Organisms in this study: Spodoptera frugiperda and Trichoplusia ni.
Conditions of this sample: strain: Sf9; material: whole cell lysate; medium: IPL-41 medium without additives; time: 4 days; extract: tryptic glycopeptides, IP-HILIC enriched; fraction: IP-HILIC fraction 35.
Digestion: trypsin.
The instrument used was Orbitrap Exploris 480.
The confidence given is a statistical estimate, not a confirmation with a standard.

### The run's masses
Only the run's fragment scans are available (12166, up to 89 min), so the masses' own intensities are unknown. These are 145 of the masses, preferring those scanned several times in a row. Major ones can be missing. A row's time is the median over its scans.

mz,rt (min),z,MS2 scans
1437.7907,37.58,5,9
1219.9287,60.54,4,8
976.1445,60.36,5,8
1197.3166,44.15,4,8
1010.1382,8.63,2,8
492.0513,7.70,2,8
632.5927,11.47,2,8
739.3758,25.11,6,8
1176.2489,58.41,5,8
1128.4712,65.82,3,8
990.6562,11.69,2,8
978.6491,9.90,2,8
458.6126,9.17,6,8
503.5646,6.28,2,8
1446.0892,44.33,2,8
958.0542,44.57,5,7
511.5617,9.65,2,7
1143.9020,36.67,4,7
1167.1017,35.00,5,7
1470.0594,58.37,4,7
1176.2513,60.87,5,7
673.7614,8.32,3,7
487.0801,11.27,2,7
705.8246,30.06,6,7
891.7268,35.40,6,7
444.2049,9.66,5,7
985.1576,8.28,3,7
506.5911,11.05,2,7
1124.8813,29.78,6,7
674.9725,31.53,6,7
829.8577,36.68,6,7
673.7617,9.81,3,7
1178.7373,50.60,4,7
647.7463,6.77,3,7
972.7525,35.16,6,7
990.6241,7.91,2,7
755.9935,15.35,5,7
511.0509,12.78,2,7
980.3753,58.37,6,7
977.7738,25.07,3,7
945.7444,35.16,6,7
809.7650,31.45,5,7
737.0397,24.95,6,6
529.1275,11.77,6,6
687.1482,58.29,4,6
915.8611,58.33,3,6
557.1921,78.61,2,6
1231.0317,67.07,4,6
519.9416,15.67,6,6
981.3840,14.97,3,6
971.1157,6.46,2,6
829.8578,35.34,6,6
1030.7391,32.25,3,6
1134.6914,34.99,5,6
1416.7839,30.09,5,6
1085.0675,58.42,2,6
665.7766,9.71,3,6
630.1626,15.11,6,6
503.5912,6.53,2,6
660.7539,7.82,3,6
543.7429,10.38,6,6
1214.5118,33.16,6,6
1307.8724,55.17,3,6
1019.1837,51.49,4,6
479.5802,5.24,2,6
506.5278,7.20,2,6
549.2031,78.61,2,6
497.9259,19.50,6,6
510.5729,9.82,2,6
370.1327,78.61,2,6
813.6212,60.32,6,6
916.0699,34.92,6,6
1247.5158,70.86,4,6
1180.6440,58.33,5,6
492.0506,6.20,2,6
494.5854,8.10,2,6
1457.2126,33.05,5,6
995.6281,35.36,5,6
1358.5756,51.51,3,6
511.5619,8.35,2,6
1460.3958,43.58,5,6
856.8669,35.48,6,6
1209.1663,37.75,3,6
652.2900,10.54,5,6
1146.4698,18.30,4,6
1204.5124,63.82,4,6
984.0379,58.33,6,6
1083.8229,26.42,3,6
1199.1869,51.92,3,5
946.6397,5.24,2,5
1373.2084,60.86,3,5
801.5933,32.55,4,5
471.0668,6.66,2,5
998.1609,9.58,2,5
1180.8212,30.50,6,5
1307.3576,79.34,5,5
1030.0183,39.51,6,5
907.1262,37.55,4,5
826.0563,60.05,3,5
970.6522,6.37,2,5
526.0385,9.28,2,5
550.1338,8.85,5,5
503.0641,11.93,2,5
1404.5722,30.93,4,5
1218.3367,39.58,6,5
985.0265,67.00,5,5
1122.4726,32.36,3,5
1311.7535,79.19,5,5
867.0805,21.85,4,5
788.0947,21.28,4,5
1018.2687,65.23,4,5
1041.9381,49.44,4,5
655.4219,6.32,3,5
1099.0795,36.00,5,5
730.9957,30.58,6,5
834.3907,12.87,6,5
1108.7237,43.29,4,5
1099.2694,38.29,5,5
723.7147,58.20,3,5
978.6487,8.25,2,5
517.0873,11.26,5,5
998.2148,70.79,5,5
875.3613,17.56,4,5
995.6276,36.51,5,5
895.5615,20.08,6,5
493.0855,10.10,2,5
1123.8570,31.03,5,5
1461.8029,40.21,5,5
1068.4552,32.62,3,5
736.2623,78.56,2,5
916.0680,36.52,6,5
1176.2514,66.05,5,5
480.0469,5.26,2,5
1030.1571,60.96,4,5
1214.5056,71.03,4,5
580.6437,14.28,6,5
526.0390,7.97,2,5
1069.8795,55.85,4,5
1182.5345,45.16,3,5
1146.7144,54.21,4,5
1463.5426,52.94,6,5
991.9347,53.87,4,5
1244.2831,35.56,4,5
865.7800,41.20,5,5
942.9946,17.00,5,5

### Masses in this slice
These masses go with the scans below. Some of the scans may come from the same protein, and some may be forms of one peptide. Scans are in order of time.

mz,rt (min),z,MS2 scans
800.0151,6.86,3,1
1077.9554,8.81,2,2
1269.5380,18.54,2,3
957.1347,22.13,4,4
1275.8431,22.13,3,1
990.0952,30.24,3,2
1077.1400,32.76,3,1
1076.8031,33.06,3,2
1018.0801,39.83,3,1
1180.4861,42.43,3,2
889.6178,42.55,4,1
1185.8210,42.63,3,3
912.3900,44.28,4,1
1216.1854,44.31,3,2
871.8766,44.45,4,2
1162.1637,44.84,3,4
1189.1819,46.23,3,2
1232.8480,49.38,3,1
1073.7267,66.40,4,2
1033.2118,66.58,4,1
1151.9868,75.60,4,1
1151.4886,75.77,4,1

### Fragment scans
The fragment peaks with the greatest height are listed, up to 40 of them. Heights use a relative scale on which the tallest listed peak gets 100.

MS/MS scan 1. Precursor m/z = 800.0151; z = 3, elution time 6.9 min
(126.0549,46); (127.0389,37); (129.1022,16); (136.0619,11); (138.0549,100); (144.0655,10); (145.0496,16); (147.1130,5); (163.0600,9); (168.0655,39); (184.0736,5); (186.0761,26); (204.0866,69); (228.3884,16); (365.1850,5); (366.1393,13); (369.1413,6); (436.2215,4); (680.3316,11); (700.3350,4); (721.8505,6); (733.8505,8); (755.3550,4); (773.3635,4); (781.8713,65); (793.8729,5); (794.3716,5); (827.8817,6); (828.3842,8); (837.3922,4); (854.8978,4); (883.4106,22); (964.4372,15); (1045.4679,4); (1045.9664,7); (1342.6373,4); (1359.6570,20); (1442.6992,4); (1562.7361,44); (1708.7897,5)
Peak annotations:
y1	147.1130
y3	365.1850
y4	436.2215
y6	700.3350
y1-18	129.1022
HexNAc fragment oxonium	138.0549
HexNAc fragment oxonium	144.0655
HexNAc-2H2O oxonium	168.0655
HexNAc-H2O oxonium	186.0761
HexNAc oxonium	204.0866
HexHexNAc oxonium	366.1393
Y0^2	680.3316
Y1^2	781.8713
Y1+Fuc^2	854.8978
Y2^2	883.4106
Y3^2	964.4372
Y4^2	1045.4679
Y0	1359.6570
Y1	1562.7361
Y1+Fuc	1708.7897
Y4^2 13C	1045.9664
Candidate sequences: {"DSKSN(HexNAc2Hex3Fuc1)KTYASMK": 0.90}
Source protein: Sortilin-related receptor (LOC118267786, A0A9R0D2J0)

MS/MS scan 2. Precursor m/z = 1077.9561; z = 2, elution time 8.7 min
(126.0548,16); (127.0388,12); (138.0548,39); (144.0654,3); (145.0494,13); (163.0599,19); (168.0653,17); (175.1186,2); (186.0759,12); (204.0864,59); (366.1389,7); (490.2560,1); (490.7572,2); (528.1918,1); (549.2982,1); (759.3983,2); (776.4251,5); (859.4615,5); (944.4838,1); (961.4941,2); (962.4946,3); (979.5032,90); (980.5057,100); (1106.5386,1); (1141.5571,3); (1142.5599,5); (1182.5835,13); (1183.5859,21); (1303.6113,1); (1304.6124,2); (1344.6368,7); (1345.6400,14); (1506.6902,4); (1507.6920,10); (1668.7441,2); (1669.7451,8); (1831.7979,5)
Peak annotations:
y1	175.1186
y5	549.2982
HexNAc fragment oxonium	138.0548
HexNAc fragment oxonium	144.0654
HexNAc-2H2O oxonium	168.0653
HexNAc-H2O oxonium	186.0759
HexNAc oxonium	204.0864
HexHexNAc oxonium	366.1389
Y1^2	490.2560
Hex2HexNAc oxonium	528.1918
Y0	776.4251
Y1	979.5032
Y2	1182.5835
Y3	1344.6368
Y4	1506.6902
Y5	1668.7441
Y1^2 13C	490.7572
Y1 13C	980.5057
Candidate sequences: {"LN(HexNAc2Hex6)TSSVR": 0.90}
Source protein: Sortilin-related receptor (LOC118267786, A0A9R0D2J0)

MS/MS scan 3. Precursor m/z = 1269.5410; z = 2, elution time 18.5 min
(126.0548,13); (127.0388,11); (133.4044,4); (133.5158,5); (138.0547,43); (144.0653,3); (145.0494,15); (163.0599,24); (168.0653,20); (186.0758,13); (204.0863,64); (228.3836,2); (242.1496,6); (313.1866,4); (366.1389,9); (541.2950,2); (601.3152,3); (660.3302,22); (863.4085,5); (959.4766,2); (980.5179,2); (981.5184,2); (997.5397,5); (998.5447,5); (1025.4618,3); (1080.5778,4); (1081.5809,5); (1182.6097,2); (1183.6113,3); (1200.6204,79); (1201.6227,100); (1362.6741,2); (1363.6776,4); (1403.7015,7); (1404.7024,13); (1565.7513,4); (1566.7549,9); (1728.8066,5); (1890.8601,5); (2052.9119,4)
Peak annotations:
b2	242.1496
b3	313.1866
b5	541.2950
HexNAc fragment oxonium	138.0547
HexNAc fragment oxonium	144.0653
HexNAc-2H2O oxonium	168.0653
HexNAc-H2O oxonium	186.0758
HexNAc oxonium	204.0863
HexHexNAc oxonium	366.1389
Y0	997.5397
Y1	1200.6204
Y2	1403.7015
Y3	1565.7513
Y0 13C	998.5447
Y1 13C	1201.6227
Candidate sequences: {"LQALDPAN(HexNAc2Hex7)R": 0.90}
Source protein: LOW QUALITY PROTEIN: microsomal triglyceride transfer protein large subunit (LOC118272109, A0A9R0D8H0)

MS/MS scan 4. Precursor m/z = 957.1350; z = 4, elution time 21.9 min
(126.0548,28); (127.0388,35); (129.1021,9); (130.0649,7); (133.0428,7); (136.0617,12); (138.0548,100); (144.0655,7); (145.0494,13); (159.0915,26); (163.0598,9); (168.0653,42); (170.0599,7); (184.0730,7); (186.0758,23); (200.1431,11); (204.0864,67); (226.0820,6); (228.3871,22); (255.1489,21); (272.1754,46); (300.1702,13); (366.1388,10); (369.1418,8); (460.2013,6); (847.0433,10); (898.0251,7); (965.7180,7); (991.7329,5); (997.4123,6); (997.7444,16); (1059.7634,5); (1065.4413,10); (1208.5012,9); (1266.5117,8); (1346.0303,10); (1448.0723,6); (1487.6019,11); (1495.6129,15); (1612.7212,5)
Peak annotations: no assignments
Candidate sequences: none found

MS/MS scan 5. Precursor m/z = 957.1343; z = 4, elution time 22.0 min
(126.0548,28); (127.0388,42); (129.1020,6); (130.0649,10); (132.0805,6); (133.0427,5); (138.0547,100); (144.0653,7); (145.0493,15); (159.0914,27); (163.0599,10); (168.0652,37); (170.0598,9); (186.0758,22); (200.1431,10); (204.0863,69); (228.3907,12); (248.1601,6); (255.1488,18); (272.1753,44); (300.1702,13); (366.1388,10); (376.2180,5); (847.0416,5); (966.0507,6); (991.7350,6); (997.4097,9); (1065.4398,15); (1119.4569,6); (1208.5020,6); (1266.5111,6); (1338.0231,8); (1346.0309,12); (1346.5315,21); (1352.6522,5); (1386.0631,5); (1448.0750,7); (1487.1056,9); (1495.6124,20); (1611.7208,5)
Peak annotations: no assignments
Candidate sequences: no reliable match

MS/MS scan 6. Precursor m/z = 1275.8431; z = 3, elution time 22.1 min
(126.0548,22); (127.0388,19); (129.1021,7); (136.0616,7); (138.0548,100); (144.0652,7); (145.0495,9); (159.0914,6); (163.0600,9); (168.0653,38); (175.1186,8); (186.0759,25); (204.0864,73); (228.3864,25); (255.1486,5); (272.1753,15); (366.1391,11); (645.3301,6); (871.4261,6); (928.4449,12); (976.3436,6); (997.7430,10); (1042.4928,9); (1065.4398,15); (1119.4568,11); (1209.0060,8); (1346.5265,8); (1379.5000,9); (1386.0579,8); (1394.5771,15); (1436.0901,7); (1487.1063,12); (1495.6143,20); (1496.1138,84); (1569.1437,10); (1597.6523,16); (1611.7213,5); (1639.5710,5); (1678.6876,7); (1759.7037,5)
Peak annotations: no assignments
Candidate sequences: no reliable match

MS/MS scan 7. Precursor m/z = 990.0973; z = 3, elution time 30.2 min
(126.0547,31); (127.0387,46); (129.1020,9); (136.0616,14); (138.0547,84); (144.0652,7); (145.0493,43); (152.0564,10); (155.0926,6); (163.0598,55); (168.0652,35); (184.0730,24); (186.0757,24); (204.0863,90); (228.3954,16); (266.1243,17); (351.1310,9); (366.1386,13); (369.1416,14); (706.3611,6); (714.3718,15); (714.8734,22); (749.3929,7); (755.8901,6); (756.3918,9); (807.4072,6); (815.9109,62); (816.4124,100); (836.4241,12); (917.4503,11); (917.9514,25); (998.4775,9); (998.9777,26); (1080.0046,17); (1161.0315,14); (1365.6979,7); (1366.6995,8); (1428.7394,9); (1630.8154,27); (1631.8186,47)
Peak annotations:
y7	749.3929
y8	836.4241
b2	266.1243
HexNAc fragment oxonium	138.0547
HexNAc fragment oxonium	144.0652
HexNAc-2H2O oxonium	168.0652
HexNAc-H2O oxonium	186.0757
HexNAc oxonium	204.0863
HexHexNAc oxonium	366.1386
Y0^2	714.3718
Y1^2	815.9109
Y2^2	917.4503
Y3^2	998.4775
Y1	1630.8154
Y0^2 13C	714.8734
Y1^2 13C	816.4124
Y1 13C	1631.8186
Candidate sequences: {"HQVN(HexNAc2Hex7)ISGGPLSYR": 0.90}
Source protein: Carbonic anhydrase-related protein 10 isoform X1 (LOC118271140, A0A9R0D742)

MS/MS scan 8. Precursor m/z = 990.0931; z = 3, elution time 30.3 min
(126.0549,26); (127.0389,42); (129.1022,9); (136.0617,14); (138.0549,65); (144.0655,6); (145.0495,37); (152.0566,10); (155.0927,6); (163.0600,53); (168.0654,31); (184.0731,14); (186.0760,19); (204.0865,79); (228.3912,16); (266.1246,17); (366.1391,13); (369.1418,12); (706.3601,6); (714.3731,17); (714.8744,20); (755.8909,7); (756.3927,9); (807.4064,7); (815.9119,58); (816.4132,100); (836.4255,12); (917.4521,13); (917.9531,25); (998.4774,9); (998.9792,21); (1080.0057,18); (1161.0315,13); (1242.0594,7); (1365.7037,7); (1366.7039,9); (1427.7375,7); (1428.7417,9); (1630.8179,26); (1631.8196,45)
Peak annotations: no assignments
Candidate sequences: no confident match

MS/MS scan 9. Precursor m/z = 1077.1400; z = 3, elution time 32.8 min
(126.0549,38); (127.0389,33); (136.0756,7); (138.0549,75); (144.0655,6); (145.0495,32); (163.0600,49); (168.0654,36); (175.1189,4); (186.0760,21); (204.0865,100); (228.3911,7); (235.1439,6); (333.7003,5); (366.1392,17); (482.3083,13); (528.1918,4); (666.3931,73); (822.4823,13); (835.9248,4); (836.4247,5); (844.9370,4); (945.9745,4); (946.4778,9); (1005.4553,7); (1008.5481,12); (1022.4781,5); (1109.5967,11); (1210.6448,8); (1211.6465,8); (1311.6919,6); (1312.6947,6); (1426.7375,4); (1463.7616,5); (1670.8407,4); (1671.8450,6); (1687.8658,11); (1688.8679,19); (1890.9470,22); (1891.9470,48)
Peak annotations:
y1	175.1189
y4	482.3083
y6	666.3931
y6^2	333.7003
y8	822.4823
y10	1008.5481
y11	1109.5967
y12	1210.6448
y13	1311.6919
b10	1022.4781
b10-17	1005.4553
a2	235.1439
HexNAc fragment oxonium	138.0549
HexNAc fragment oxonium	144.0655
HexNAc-2H2O oxonium	168.0654
HexNAc-H2O oxonium	186.0760
HexNAc oxonium	204.0865
HexHexNAc oxonium	366.1392
Hex2HexNAc oxonium	528.1918
Y1^2	945.9745
Y0	1687.8658
Y1	1890.9470
immonium Y	136.0756
Y1^2 13C	946.4778
y12 13C	1211.6465
y13 13C	1312.6947
Y0 13C	1688.8679
Y1 13C	1891.9470
Candidate sequences: {"YVN(HexNAc2Hex7)TTTGEGVPSPPIR as its M+1 isotope": 0.90}
Source protein: Sortilin-related receptor (LOC118267786, A0A9R0D2J0)

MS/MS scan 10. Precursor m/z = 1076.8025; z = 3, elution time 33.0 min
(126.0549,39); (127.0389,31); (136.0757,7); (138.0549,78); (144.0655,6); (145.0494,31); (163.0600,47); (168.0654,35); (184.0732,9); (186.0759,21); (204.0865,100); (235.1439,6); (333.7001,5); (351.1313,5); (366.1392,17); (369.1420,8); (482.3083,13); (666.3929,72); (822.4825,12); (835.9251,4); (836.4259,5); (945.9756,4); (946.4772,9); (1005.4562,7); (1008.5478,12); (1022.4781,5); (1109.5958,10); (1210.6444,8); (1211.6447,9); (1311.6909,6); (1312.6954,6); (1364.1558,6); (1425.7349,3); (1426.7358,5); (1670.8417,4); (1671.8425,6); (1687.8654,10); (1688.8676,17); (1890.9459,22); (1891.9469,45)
Peak annotations:
y4	482.3083
y6	666.3929
y6^2	333.7001
y8	822.4825
y10	1008.5478
y11	1109.5958
y12	1210.6444
y13	1311.6909
y14	1425.7349
b10	1022.4781
b10-17	1005.4562
a2	235.1439
HexNAc fragment oxonium	138.0549
HexNAc fragment oxonium	144.0655
HexNAc-2H2O oxonium	168.0654
HexNAc-H2O oxonium	186.0759
HexNAc oxonium	204.0865
HexHexNAc oxonium	366.1392
Y1^2	945.9756
Y0	1687.8654
Y1	1890.9459
immonium Y	136.0757
y12 13C	1211.6447
y13 13C	1312.6954
y14 13C	1426.7358
Y0 13C	1688.8676
Y1 13C	1891.9469
Candidate sequences: {"YVN(HexNAc2Hex7)TTTGEGVPSPPIR": 0.90}
Source protein: Sortilin-related receptor (LOC118267786, A0A9R0D2J0)

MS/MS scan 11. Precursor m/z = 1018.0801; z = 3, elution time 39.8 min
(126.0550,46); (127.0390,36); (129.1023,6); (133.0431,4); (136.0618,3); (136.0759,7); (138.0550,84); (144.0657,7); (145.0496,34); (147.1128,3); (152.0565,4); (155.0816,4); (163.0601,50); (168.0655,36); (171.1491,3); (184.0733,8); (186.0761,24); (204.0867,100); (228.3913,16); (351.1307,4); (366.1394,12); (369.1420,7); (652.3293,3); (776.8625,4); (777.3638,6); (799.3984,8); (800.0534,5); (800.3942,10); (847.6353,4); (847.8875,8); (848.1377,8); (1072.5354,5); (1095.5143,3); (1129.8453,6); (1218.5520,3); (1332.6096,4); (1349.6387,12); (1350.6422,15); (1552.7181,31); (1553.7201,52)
Peak annotations:
y1	147.1128
y5	652.3293
y6	799.3984
y9	1072.5354
y1-18	129.1023
HexNAc fragment oxonium	138.0550
HexNAc fragment oxonium	144.0657
HexNAc-2H2O oxonium	168.0655
HexNAc-H2O oxonium	186.0761
HexNAc oxonium	204.0867
HexHexNAc oxonium	366.1394
Y1^2	776.8625
Y0	1349.6387
Y1	1552.7181
immonium Y	136.0759
Y1^2 13C	777.3638
Y0 13C	1350.6422
Y1 13C	1553.7201
Candidate sequences: {"YN(HexNAc2Hex8)SSVFNYDIK": 0.90}
Source protein: Transmembrane protein 231 (LOC118273089, A0A2H1V3D2)

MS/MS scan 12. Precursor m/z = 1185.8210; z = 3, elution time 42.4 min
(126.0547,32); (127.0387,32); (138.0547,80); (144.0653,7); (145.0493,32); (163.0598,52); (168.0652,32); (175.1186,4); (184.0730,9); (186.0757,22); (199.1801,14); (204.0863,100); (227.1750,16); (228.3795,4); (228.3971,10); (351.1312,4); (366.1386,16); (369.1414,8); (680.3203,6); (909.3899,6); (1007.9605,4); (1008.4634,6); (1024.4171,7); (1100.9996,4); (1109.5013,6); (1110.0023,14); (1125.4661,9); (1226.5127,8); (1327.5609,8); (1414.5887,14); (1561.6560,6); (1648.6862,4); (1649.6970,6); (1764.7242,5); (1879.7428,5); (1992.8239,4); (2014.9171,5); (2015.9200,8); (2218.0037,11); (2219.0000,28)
Peak annotations: no assignments
Candidate sequences: none found

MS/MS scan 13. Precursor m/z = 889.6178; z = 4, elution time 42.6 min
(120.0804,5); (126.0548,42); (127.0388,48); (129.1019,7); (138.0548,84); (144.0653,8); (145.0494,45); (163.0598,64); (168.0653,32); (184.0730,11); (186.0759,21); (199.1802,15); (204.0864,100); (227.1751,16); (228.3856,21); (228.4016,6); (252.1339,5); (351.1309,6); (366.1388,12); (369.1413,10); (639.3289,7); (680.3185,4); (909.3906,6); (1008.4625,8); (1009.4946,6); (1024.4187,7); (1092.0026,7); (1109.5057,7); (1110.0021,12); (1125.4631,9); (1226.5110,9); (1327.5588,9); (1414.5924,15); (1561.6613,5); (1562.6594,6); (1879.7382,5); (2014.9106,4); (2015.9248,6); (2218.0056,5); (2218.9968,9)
Peak annotations: no assignments
Candidate sequences: no confident match

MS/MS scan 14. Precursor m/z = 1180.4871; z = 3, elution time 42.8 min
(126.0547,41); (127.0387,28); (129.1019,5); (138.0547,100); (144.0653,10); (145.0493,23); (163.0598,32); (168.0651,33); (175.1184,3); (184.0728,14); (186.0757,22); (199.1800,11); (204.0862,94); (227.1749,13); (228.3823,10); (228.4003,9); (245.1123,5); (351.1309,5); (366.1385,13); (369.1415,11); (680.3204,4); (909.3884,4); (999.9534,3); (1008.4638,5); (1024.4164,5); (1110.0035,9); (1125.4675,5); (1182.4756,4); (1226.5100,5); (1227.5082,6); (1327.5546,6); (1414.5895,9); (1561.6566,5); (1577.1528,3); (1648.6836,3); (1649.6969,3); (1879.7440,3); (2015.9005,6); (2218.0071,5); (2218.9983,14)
Peak annotations: no assignments
Candidate sequences: none found

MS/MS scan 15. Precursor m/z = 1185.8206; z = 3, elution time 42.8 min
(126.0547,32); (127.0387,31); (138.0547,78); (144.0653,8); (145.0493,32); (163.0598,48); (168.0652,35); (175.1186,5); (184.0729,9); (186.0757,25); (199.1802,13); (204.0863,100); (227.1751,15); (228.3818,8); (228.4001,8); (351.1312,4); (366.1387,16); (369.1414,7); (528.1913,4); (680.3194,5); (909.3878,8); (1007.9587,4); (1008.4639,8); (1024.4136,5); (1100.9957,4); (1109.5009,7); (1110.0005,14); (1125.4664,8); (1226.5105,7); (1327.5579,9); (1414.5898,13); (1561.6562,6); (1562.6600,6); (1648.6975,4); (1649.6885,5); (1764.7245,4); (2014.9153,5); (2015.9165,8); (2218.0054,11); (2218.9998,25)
Peak annotations: no assignments
Candidate sequences: unknown

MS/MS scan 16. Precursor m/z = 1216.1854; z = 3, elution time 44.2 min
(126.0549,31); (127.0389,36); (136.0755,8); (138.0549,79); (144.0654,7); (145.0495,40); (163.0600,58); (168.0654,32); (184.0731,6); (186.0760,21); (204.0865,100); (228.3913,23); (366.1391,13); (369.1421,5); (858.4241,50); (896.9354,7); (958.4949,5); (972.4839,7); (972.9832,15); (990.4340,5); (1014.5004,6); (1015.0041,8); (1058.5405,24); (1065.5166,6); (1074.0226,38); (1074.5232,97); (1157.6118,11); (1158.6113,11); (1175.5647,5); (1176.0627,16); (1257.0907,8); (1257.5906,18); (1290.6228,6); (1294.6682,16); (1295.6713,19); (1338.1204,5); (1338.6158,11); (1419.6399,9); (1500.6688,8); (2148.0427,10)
Peak annotations:
y8	858.4241
y10	1058.5405
y11	1157.6118
y12	1294.6682
HexNAc fragment oxonium	138.0549
HexNAc fragment oxonium	144.0654
HexNAc-2H2O oxonium	168.0654
HexNAc-H2O oxonium	186.0760
HexNAc oxonium	204.0865
HexHexNAc oxonium	366.1391
Y0^2	972.4839
Y1^2	1074.0226
Y2^2	1175.5647
immonium Y	136.0755
Y0^2 13C	972.9832
y11 13C	1158.6113
y12 13C	1295.6713
Candidate sequences: {"YN(HexNAc2Hex8)VC(cam)IHVTVPGAAVQC(cam)R": 0.90}
Source protein: Sortilin-related receptor (LOC118267786, A0A9R0D2J0)

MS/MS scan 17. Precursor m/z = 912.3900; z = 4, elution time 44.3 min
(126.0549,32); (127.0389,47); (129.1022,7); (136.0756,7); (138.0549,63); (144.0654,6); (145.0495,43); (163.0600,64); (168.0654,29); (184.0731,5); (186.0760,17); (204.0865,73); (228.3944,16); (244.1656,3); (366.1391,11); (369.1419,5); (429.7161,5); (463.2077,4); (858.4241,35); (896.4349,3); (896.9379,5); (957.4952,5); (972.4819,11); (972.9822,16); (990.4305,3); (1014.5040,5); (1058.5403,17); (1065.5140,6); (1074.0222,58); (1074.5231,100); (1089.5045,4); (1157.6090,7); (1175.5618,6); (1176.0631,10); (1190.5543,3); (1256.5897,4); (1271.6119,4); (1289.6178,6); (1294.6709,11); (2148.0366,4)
Peak annotations:
y3	463.2077
y8	858.4241
y8^2	429.7161
y9	957.4952
y10	1058.5403
y11	1157.6090
y12	1294.6709
HexNAc fragment oxonium	138.0549
HexNAc fragment oxonium	144.0654
HexNAc-2H2O oxonium	168.0654
HexNAc-H2O oxonium	186.0760
HexNAc oxonium	204.0865
HexHexNAc oxonium	366.1391
Y0^2	972.4819
Y1^2	1074.0222
Y2^2	1175.5618
Y3^2	1256.5897
immonium Y	136.0756
Y0^2 13C	972.9822
Y1^2 13C	1074.5231
Y2^2 13C	1176.0631
Candidate sequences: {"YN(HexNAc2Hex8)VC(cam)IHVTVPGAAVQC(cam)R": 0.90}
Source protein: Sortilin-related receptor (LOC118267786, A0A9R0D2J0)

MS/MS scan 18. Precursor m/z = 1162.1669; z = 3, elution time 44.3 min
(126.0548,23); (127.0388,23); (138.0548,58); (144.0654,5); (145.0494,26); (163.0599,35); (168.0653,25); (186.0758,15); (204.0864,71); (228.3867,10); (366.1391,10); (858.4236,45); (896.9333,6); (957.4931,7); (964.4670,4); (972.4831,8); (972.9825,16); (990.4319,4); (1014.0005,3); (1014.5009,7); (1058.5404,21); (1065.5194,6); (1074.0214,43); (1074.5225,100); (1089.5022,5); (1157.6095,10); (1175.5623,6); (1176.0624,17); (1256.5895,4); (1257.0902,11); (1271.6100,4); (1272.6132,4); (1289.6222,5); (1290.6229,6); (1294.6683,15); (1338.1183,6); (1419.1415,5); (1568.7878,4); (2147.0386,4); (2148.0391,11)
Peak annotations:
y8	858.4236
y9	957.4931
y10	1058.5404
y11	1157.6095
y12	1294.6683
HexNAc fragment oxonium	138.0548
HexNAc fragment oxonium	144.0654
HexNAc-2H2O oxonium	168.0653
HexNAc-H2O oxonium	186.0758
HexNAc oxonium	204.0864
HexHexNAc oxonium	366.1391
Y0^2	972.4831
Y1^2	1074.0214
Y2^2	1175.5623
Y3^2	1256.5895
Y1	2147.0386
Y0^2 13C	972.9825
Y1^2 13C	1074.5225
Y2^2 13C	1176.0624
Y3^2 13C	1257.0902
Candidate sequences: {"YN(HexNAc2Hex7)VC(cam)IHVTVPGAAVQC(cam)R": 0.90}
Source protein: Sortilin-related receptor (LOC118267786, A0A9R0D2J0)

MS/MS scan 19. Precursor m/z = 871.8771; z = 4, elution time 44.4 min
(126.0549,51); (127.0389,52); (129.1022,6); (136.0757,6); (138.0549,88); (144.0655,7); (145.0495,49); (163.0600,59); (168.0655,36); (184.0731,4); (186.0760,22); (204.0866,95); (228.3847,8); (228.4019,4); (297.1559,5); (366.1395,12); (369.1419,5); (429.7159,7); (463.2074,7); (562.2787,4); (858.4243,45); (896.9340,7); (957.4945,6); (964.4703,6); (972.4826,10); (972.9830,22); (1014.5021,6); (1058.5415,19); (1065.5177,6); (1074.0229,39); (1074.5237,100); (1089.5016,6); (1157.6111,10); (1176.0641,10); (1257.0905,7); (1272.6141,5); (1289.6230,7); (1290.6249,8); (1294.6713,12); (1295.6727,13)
Peak annotations:
y3	463.2074
y4	562.2787
y8	858.4243
y8^2	429.7159
y9	957.4945
y10	1058.5415
y11	1157.6111
y12	1294.6713
HexNAc fragment oxonium	138.0549
HexNAc fragment oxonium	144.0655
HexNAc-2H2O oxonium	168.0655
HexNAc-H2O oxonium	186.0760
HexNAc oxonium	204.0866
HexHexNAc oxonium	366.1395
Y0^2	972.4826
Y1^2	1074.0229
int PGAA	297.1559
immonium Y	136.0757
y12 13C	1295.6727
Candidate sequences: {"YN(HexNAc2Hex7)VC(cam)IHVTVPGAAVQC(cam)R": 0.90}
Source protein: Sortilin-related receptor (LOC118267786, A0A9R0D2J0)

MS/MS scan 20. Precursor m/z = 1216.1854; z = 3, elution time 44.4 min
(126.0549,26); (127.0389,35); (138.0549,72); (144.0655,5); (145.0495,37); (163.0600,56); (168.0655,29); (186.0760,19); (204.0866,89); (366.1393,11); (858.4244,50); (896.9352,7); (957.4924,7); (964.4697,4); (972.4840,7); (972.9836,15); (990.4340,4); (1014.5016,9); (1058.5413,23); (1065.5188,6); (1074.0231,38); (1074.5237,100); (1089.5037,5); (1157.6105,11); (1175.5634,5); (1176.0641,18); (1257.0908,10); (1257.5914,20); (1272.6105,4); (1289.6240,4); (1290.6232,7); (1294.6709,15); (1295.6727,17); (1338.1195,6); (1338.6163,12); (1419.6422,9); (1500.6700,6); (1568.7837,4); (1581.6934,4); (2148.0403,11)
Peak annotations:
y8	858.4244
y9	957.4924
y10	1058.5413
y11	1157.6105
y12	1294.6709
HexNAc fragment oxonium	138.0549
HexNAc fragment oxonium	144.0655
HexNAc-2H2O oxonium	168.0655
HexNAc-H2O oxonium	186.0760
HexNAc oxonium	204.0866
HexHexNAc oxonium	366.1393
Y0^2	972.4840
Y1^2	1074.0231
Y2^2	1175.5634
Y0^2 13C	972.9836
y12 13C	1295.6727
Candidate sequences: {"YN(HexNAc2Hex8)VC(cam)IHVTVPGAAVQC(cam)R": 0.90}
Source protein: Sortilin-related receptor (LOC118267786, A0A9R0D2J0)

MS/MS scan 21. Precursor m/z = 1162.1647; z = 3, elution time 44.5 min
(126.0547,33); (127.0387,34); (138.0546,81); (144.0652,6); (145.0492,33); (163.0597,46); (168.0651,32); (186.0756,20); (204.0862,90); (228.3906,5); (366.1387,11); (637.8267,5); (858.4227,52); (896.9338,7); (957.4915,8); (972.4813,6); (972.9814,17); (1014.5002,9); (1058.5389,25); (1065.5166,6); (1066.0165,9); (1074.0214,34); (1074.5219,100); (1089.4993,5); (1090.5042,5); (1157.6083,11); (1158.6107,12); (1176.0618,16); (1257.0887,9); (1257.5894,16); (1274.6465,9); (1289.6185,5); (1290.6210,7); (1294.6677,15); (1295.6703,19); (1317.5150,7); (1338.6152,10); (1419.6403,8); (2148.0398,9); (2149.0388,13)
Peak annotations:
y8	858.4227
y9	957.4915
y10	1058.5389
y11	1157.6083
y12	1294.6677
HexNAc fragment oxonium	138.0546
HexNAc fragment oxonium	144.0652
HexNAc-2H2O oxonium	168.0651
HexNAc-H2O oxonium	186.0756
HexNAc oxonium	204.0862
HexHexNAc oxonium	366.1387
Y0^2	972.4813
Y1^2	1074.0214
y11 13C	1158.6107
y12 13C	1295.6703
Candidate sequences: {"YN(HexNAc2Hex7)VC(cam)IHVTVPGAAVQC(cam)R": 0.90}
Source protein: Sortilin-related receptor (LOC118267786, A0A9R0D2J0)

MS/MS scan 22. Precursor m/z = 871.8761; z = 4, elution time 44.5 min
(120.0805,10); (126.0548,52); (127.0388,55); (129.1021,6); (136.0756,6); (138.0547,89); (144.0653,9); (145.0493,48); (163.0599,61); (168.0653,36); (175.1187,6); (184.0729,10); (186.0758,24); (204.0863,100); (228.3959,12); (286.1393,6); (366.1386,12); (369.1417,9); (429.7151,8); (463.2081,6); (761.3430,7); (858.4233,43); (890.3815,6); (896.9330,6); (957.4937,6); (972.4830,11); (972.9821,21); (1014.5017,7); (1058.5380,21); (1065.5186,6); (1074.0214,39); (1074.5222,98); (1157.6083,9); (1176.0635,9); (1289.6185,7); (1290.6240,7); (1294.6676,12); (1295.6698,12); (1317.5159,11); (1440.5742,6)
Peak annotations:
y1	175.1187
y3	463.2081
y8	858.4233
y8^2	429.7151
y9	957.4937
y10	1058.5380
y11	1157.6083
y12	1294.6676
HexNAc fragment oxonium	138.0547
HexNAc fragment oxonium	144.0653
HexNAc-2H2O oxonium	168.0653
HexNAc-H2O oxonium	186.0758
HexNAc oxonium	204.0863
HexHexNAc oxonium	366.1386
Y0^2	972.4830
Y1^2	1074.0214
immonium Y	136.0756
Y0^2 13C	972.9821
Y1^2 13C	1074.5222
y12 13C	1295.6698
Candidate sequences: {"YN(HexNAc2Hex7)VC(cam)IHVTVPGAAVQC(cam)R": 0.90}
Source protein: Sortilin-related receptor (LOC118267786, A0A9R0D2J0)

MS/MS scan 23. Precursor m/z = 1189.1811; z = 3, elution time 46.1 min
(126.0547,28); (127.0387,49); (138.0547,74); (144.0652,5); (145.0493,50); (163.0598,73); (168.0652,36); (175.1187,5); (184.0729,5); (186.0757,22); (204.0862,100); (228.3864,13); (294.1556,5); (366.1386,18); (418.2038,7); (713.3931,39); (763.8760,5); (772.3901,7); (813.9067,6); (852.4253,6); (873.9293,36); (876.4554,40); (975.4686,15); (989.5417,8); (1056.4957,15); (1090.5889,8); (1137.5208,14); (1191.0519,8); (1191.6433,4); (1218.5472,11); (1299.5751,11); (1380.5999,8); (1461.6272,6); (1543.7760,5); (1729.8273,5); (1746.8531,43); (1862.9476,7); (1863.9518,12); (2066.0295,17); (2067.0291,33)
Peak annotations:
y1	175.1187
y3	418.2038
y6	713.3931
y7	876.4554
y8	989.5417
y9	1090.5889
y10	1191.6433
HexNAc fragment oxonium	138.0547
HexNAc fragment oxonium	144.0652
HexNAc-2H2O oxonium	168.0652
HexNAc-H2O oxonium	186.0757
HexNAc oxonium	204.0862
HexHexNAc oxonium	366.1386
Y0	1862.9476
Y1	2066.0295
Y0 13C	1863.9518
Y1 13C	2067.0291
Candidate sequences: {"IDLSEN(HexNAc2Hex8)TTIYPVVNER": 0.90}
Source protein: Sortilin-related receptor (LOC118267786, A0A9R0D2J0)

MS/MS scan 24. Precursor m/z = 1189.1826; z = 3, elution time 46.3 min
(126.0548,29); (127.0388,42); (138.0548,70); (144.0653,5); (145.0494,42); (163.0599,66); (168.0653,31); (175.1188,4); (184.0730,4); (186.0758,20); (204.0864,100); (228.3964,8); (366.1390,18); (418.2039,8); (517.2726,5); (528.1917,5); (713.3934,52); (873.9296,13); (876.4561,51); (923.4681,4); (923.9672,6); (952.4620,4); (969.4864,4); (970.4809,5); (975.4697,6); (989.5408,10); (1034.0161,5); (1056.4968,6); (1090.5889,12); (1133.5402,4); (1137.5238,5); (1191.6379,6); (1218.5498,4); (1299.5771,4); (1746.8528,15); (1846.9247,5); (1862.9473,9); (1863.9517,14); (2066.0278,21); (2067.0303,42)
Peak annotations:
y1	175.1188
y3	418.2039
y4	517.2726
y6	713.3934
y7	876.4561
y8	989.5408
y9	1090.5889
y10	1191.6379
b9-18	969.4864
b9-17	970.4809
b10-17	1133.5402
HexNAc fragment oxonium	138.0548
HexNAc fragment oxonium	144.0653
HexNAc-2H2O oxonium	168.0653
HexNAc-H2O oxonium	186.0758
HexNAc oxonium	204.0864
HexHexNAc oxonium	366.1390
Hex2HexNAc oxonium	528.1917
Y0	1862.9473
Y1	2066.0278
Y0 13C	1863.9517
Y1 13C	2067.0303
Candidate sequences: {"IDLSEN(HexNAc2Hex8)TTIYPVVNER": 0.90}
Source protein: Sortilin-related receptor (LOC118267786, A0A9R0D2J0)

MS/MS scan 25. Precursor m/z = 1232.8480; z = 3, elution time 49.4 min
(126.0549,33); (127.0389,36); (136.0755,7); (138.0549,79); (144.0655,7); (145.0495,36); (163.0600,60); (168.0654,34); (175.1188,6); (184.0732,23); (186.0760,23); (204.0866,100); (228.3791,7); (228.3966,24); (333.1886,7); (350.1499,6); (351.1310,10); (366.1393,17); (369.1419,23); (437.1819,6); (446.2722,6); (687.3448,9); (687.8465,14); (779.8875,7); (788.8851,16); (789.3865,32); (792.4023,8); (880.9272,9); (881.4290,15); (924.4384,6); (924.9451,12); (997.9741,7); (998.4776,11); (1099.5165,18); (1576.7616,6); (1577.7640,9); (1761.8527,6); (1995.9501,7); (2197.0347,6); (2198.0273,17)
Peak annotations: no assignments
Candidate sequences: no confident match

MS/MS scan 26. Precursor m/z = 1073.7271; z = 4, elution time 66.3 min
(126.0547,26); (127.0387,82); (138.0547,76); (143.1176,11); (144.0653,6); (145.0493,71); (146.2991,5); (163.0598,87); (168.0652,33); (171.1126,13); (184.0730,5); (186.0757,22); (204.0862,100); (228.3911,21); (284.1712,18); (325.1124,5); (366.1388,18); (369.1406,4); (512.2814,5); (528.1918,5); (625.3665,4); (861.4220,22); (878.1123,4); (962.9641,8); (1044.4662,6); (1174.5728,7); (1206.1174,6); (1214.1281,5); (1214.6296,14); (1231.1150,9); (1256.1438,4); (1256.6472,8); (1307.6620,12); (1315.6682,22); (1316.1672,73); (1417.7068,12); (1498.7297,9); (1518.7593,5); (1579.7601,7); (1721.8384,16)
Peak annotations:
y2	284.1712
y4	512.2814
y5	625.3665
b2	171.1126
a2	143.1176
HexNAc fragment oxonium	138.0547
HexNAc fragment oxonium	144.0653
HexNAc-2H2O oxonium	168.0652
HexNAc-H2O oxonium	186.0757
HexNAc oxonium	204.0862
HexHexNAc oxonium	366.1388
Hex2HexNAc oxonium	528.1918
Y0^2	1214.1281
Y1^2	1315.6682
Candidate sequences: {"VALGYGAC(cam)HDLFVN(HexNAc2Hex9)ATLLLDHK": 0.90}
Source protein: ADP-dependent glucokinase (LOC118267510, A0A2H1VZG5)

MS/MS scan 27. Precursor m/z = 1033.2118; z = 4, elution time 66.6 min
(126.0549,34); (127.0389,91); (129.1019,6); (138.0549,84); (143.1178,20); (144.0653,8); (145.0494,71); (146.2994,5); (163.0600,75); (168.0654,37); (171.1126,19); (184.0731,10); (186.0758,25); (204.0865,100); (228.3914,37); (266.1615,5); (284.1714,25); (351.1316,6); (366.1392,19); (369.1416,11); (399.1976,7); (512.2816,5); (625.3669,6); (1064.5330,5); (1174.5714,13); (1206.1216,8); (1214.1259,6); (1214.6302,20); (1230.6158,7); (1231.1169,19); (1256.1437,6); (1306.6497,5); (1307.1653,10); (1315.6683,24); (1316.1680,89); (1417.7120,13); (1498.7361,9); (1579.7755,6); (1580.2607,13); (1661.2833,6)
Peak annotations:
y2	284.1714
y3	399.1976
y4	512.2816
y5	625.3669
b2	171.1126
y1-18	129.1019
y2-18	266.1615
a2	143.1178
HexNAc fragment oxonium	138.0549
HexNAc fragment oxonium	144.0653
HexNAc-2H2O oxonium	168.0654
HexNAc-H2O oxonium	186.0758
HexNAc oxonium	204.0865
HexHexNAc oxonium	366.1392
Y0^2	1214.1259
Y1^2	1315.6683
Candidate sequences: {"VALGYGAC(cam)HDLFVN(HexNAc2Hex8)ATLLLDHK": 0.90}
Source protein: ADP-dependent glucokinase (LOC118267510, A0A2H1VZG5)

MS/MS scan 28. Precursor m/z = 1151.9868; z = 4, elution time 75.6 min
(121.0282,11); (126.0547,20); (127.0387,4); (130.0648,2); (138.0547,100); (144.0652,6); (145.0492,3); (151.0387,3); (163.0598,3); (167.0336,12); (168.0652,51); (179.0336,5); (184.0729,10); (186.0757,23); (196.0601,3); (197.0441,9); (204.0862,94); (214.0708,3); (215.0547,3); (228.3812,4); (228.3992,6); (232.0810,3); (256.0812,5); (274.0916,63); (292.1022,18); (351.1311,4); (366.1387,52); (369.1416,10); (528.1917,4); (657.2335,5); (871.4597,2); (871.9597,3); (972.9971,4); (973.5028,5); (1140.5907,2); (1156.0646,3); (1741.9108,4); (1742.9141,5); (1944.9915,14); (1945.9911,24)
Peak annotations: no assignments
Candidate sequences: none found

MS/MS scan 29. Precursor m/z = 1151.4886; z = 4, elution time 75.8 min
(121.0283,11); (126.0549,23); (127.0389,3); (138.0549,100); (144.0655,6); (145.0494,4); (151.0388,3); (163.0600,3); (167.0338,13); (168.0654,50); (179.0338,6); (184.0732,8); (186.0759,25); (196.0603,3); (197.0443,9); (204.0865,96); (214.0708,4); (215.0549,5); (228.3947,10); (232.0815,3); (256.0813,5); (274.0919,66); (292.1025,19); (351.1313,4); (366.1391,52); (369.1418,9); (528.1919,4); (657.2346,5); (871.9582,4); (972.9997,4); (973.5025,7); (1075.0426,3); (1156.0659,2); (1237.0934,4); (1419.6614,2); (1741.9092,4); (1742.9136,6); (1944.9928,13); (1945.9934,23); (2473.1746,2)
Peak annotations: no assignments
Candidate sequences: no confident match

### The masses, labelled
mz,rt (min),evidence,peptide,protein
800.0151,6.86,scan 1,DSKSN(HexNAc2Hex3Fuc1)KTYASMK,Sortilin-related receptor (A0A9R0D2J0)
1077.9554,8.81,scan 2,LN(HexNAc2Hex6)TSSVR,Sortilin-related receptor (A0A9R0D2J0)
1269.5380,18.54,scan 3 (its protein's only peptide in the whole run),LQALDPAN(HexNAc2Hex7)R,LOW QUALITY PROTEIN: microsomal triglyceride transfer protein large subunit (A0A9R0D8H0) (rests on one peptide)
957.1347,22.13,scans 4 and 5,unassigned,-
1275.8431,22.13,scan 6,unassigned,-
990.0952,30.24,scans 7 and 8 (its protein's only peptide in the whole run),HQVN(HexNAc2Hex7)ISGGPLSYR,Carbonic anhydrase-related protein 10 isoform X1 (A0A9R0D742) (rests on one peptide)
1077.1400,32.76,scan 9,YVN(HexNAc2Hex7)TTTGEGVPSPPIR as its M+1 isotope,Sortilin-related receptor (A0A9R0D2J0)
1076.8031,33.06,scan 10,YVN(HexNAc2Hex7)TTTGEGVPSPPIR,Sortilin-related receptor (A0A9R0D2J0)
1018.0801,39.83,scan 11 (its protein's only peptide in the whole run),YN(HexNAc2Hex8)SSVFNYDIK,Transmembrane protein 231 (A0A2H1V3D2) (rests on one peptide)
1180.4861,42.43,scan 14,unassigned,-
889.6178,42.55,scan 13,unassigned,-
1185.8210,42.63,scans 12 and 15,unassigned,-
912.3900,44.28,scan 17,YN(HexNAc2Hex8)VC(cam)IHVTVPGAAVQC(cam)R,Sortilin-related receptor (A0A9R0D2J0)
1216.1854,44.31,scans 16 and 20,YN(HexNAc2Hex8)VC(cam)IHVTVPGAAVQC(cam)R,Sortilin-related receptor (A0A9R0D2J0)
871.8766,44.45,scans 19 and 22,YN(HexNAc2Hex7)VC(cam)IHVTVPGAAVQC(cam)R,Sortilin-related receptor (A0A9R0D2J0)
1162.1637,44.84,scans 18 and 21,YN(HexNAc2Hex7)VC(cam)IHVTVPGAAVQC(cam)R,Sortilin-related receptor (A0A9R0D2J0)
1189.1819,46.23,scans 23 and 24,IDLSEN(HexNAc2Hex8)TTIYPVVNER,Sortilin-related receptor (A0A9R0D2J0)
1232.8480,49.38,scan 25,unassigned,-
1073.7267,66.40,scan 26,VALGYGAC(cam)HDLFVN(HexNAc2Hex9)ATLLLDHK,ADP-dependent glucokinase (A0A2H1VZG5)
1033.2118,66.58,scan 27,VALGYGAC(cam)HDLFVN(HexNAc2Hex8)ATLLLDHK,ADP-dependent glucokinase (A0A2H1VZG5)
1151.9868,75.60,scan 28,unassigned,-
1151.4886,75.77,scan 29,unassigned,-

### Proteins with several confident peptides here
- Scans 1, 2, 9, 10, 16, 17, 18, 19, 20, 21, 22, 23 and 24: 5 peptides of Sortilin-related receptor (LOC118267786, A0A9R0D2J0). These scans cover residues 948-963, 1756-1783, 1888-1894 and 2140-2156 of its 2347 residues.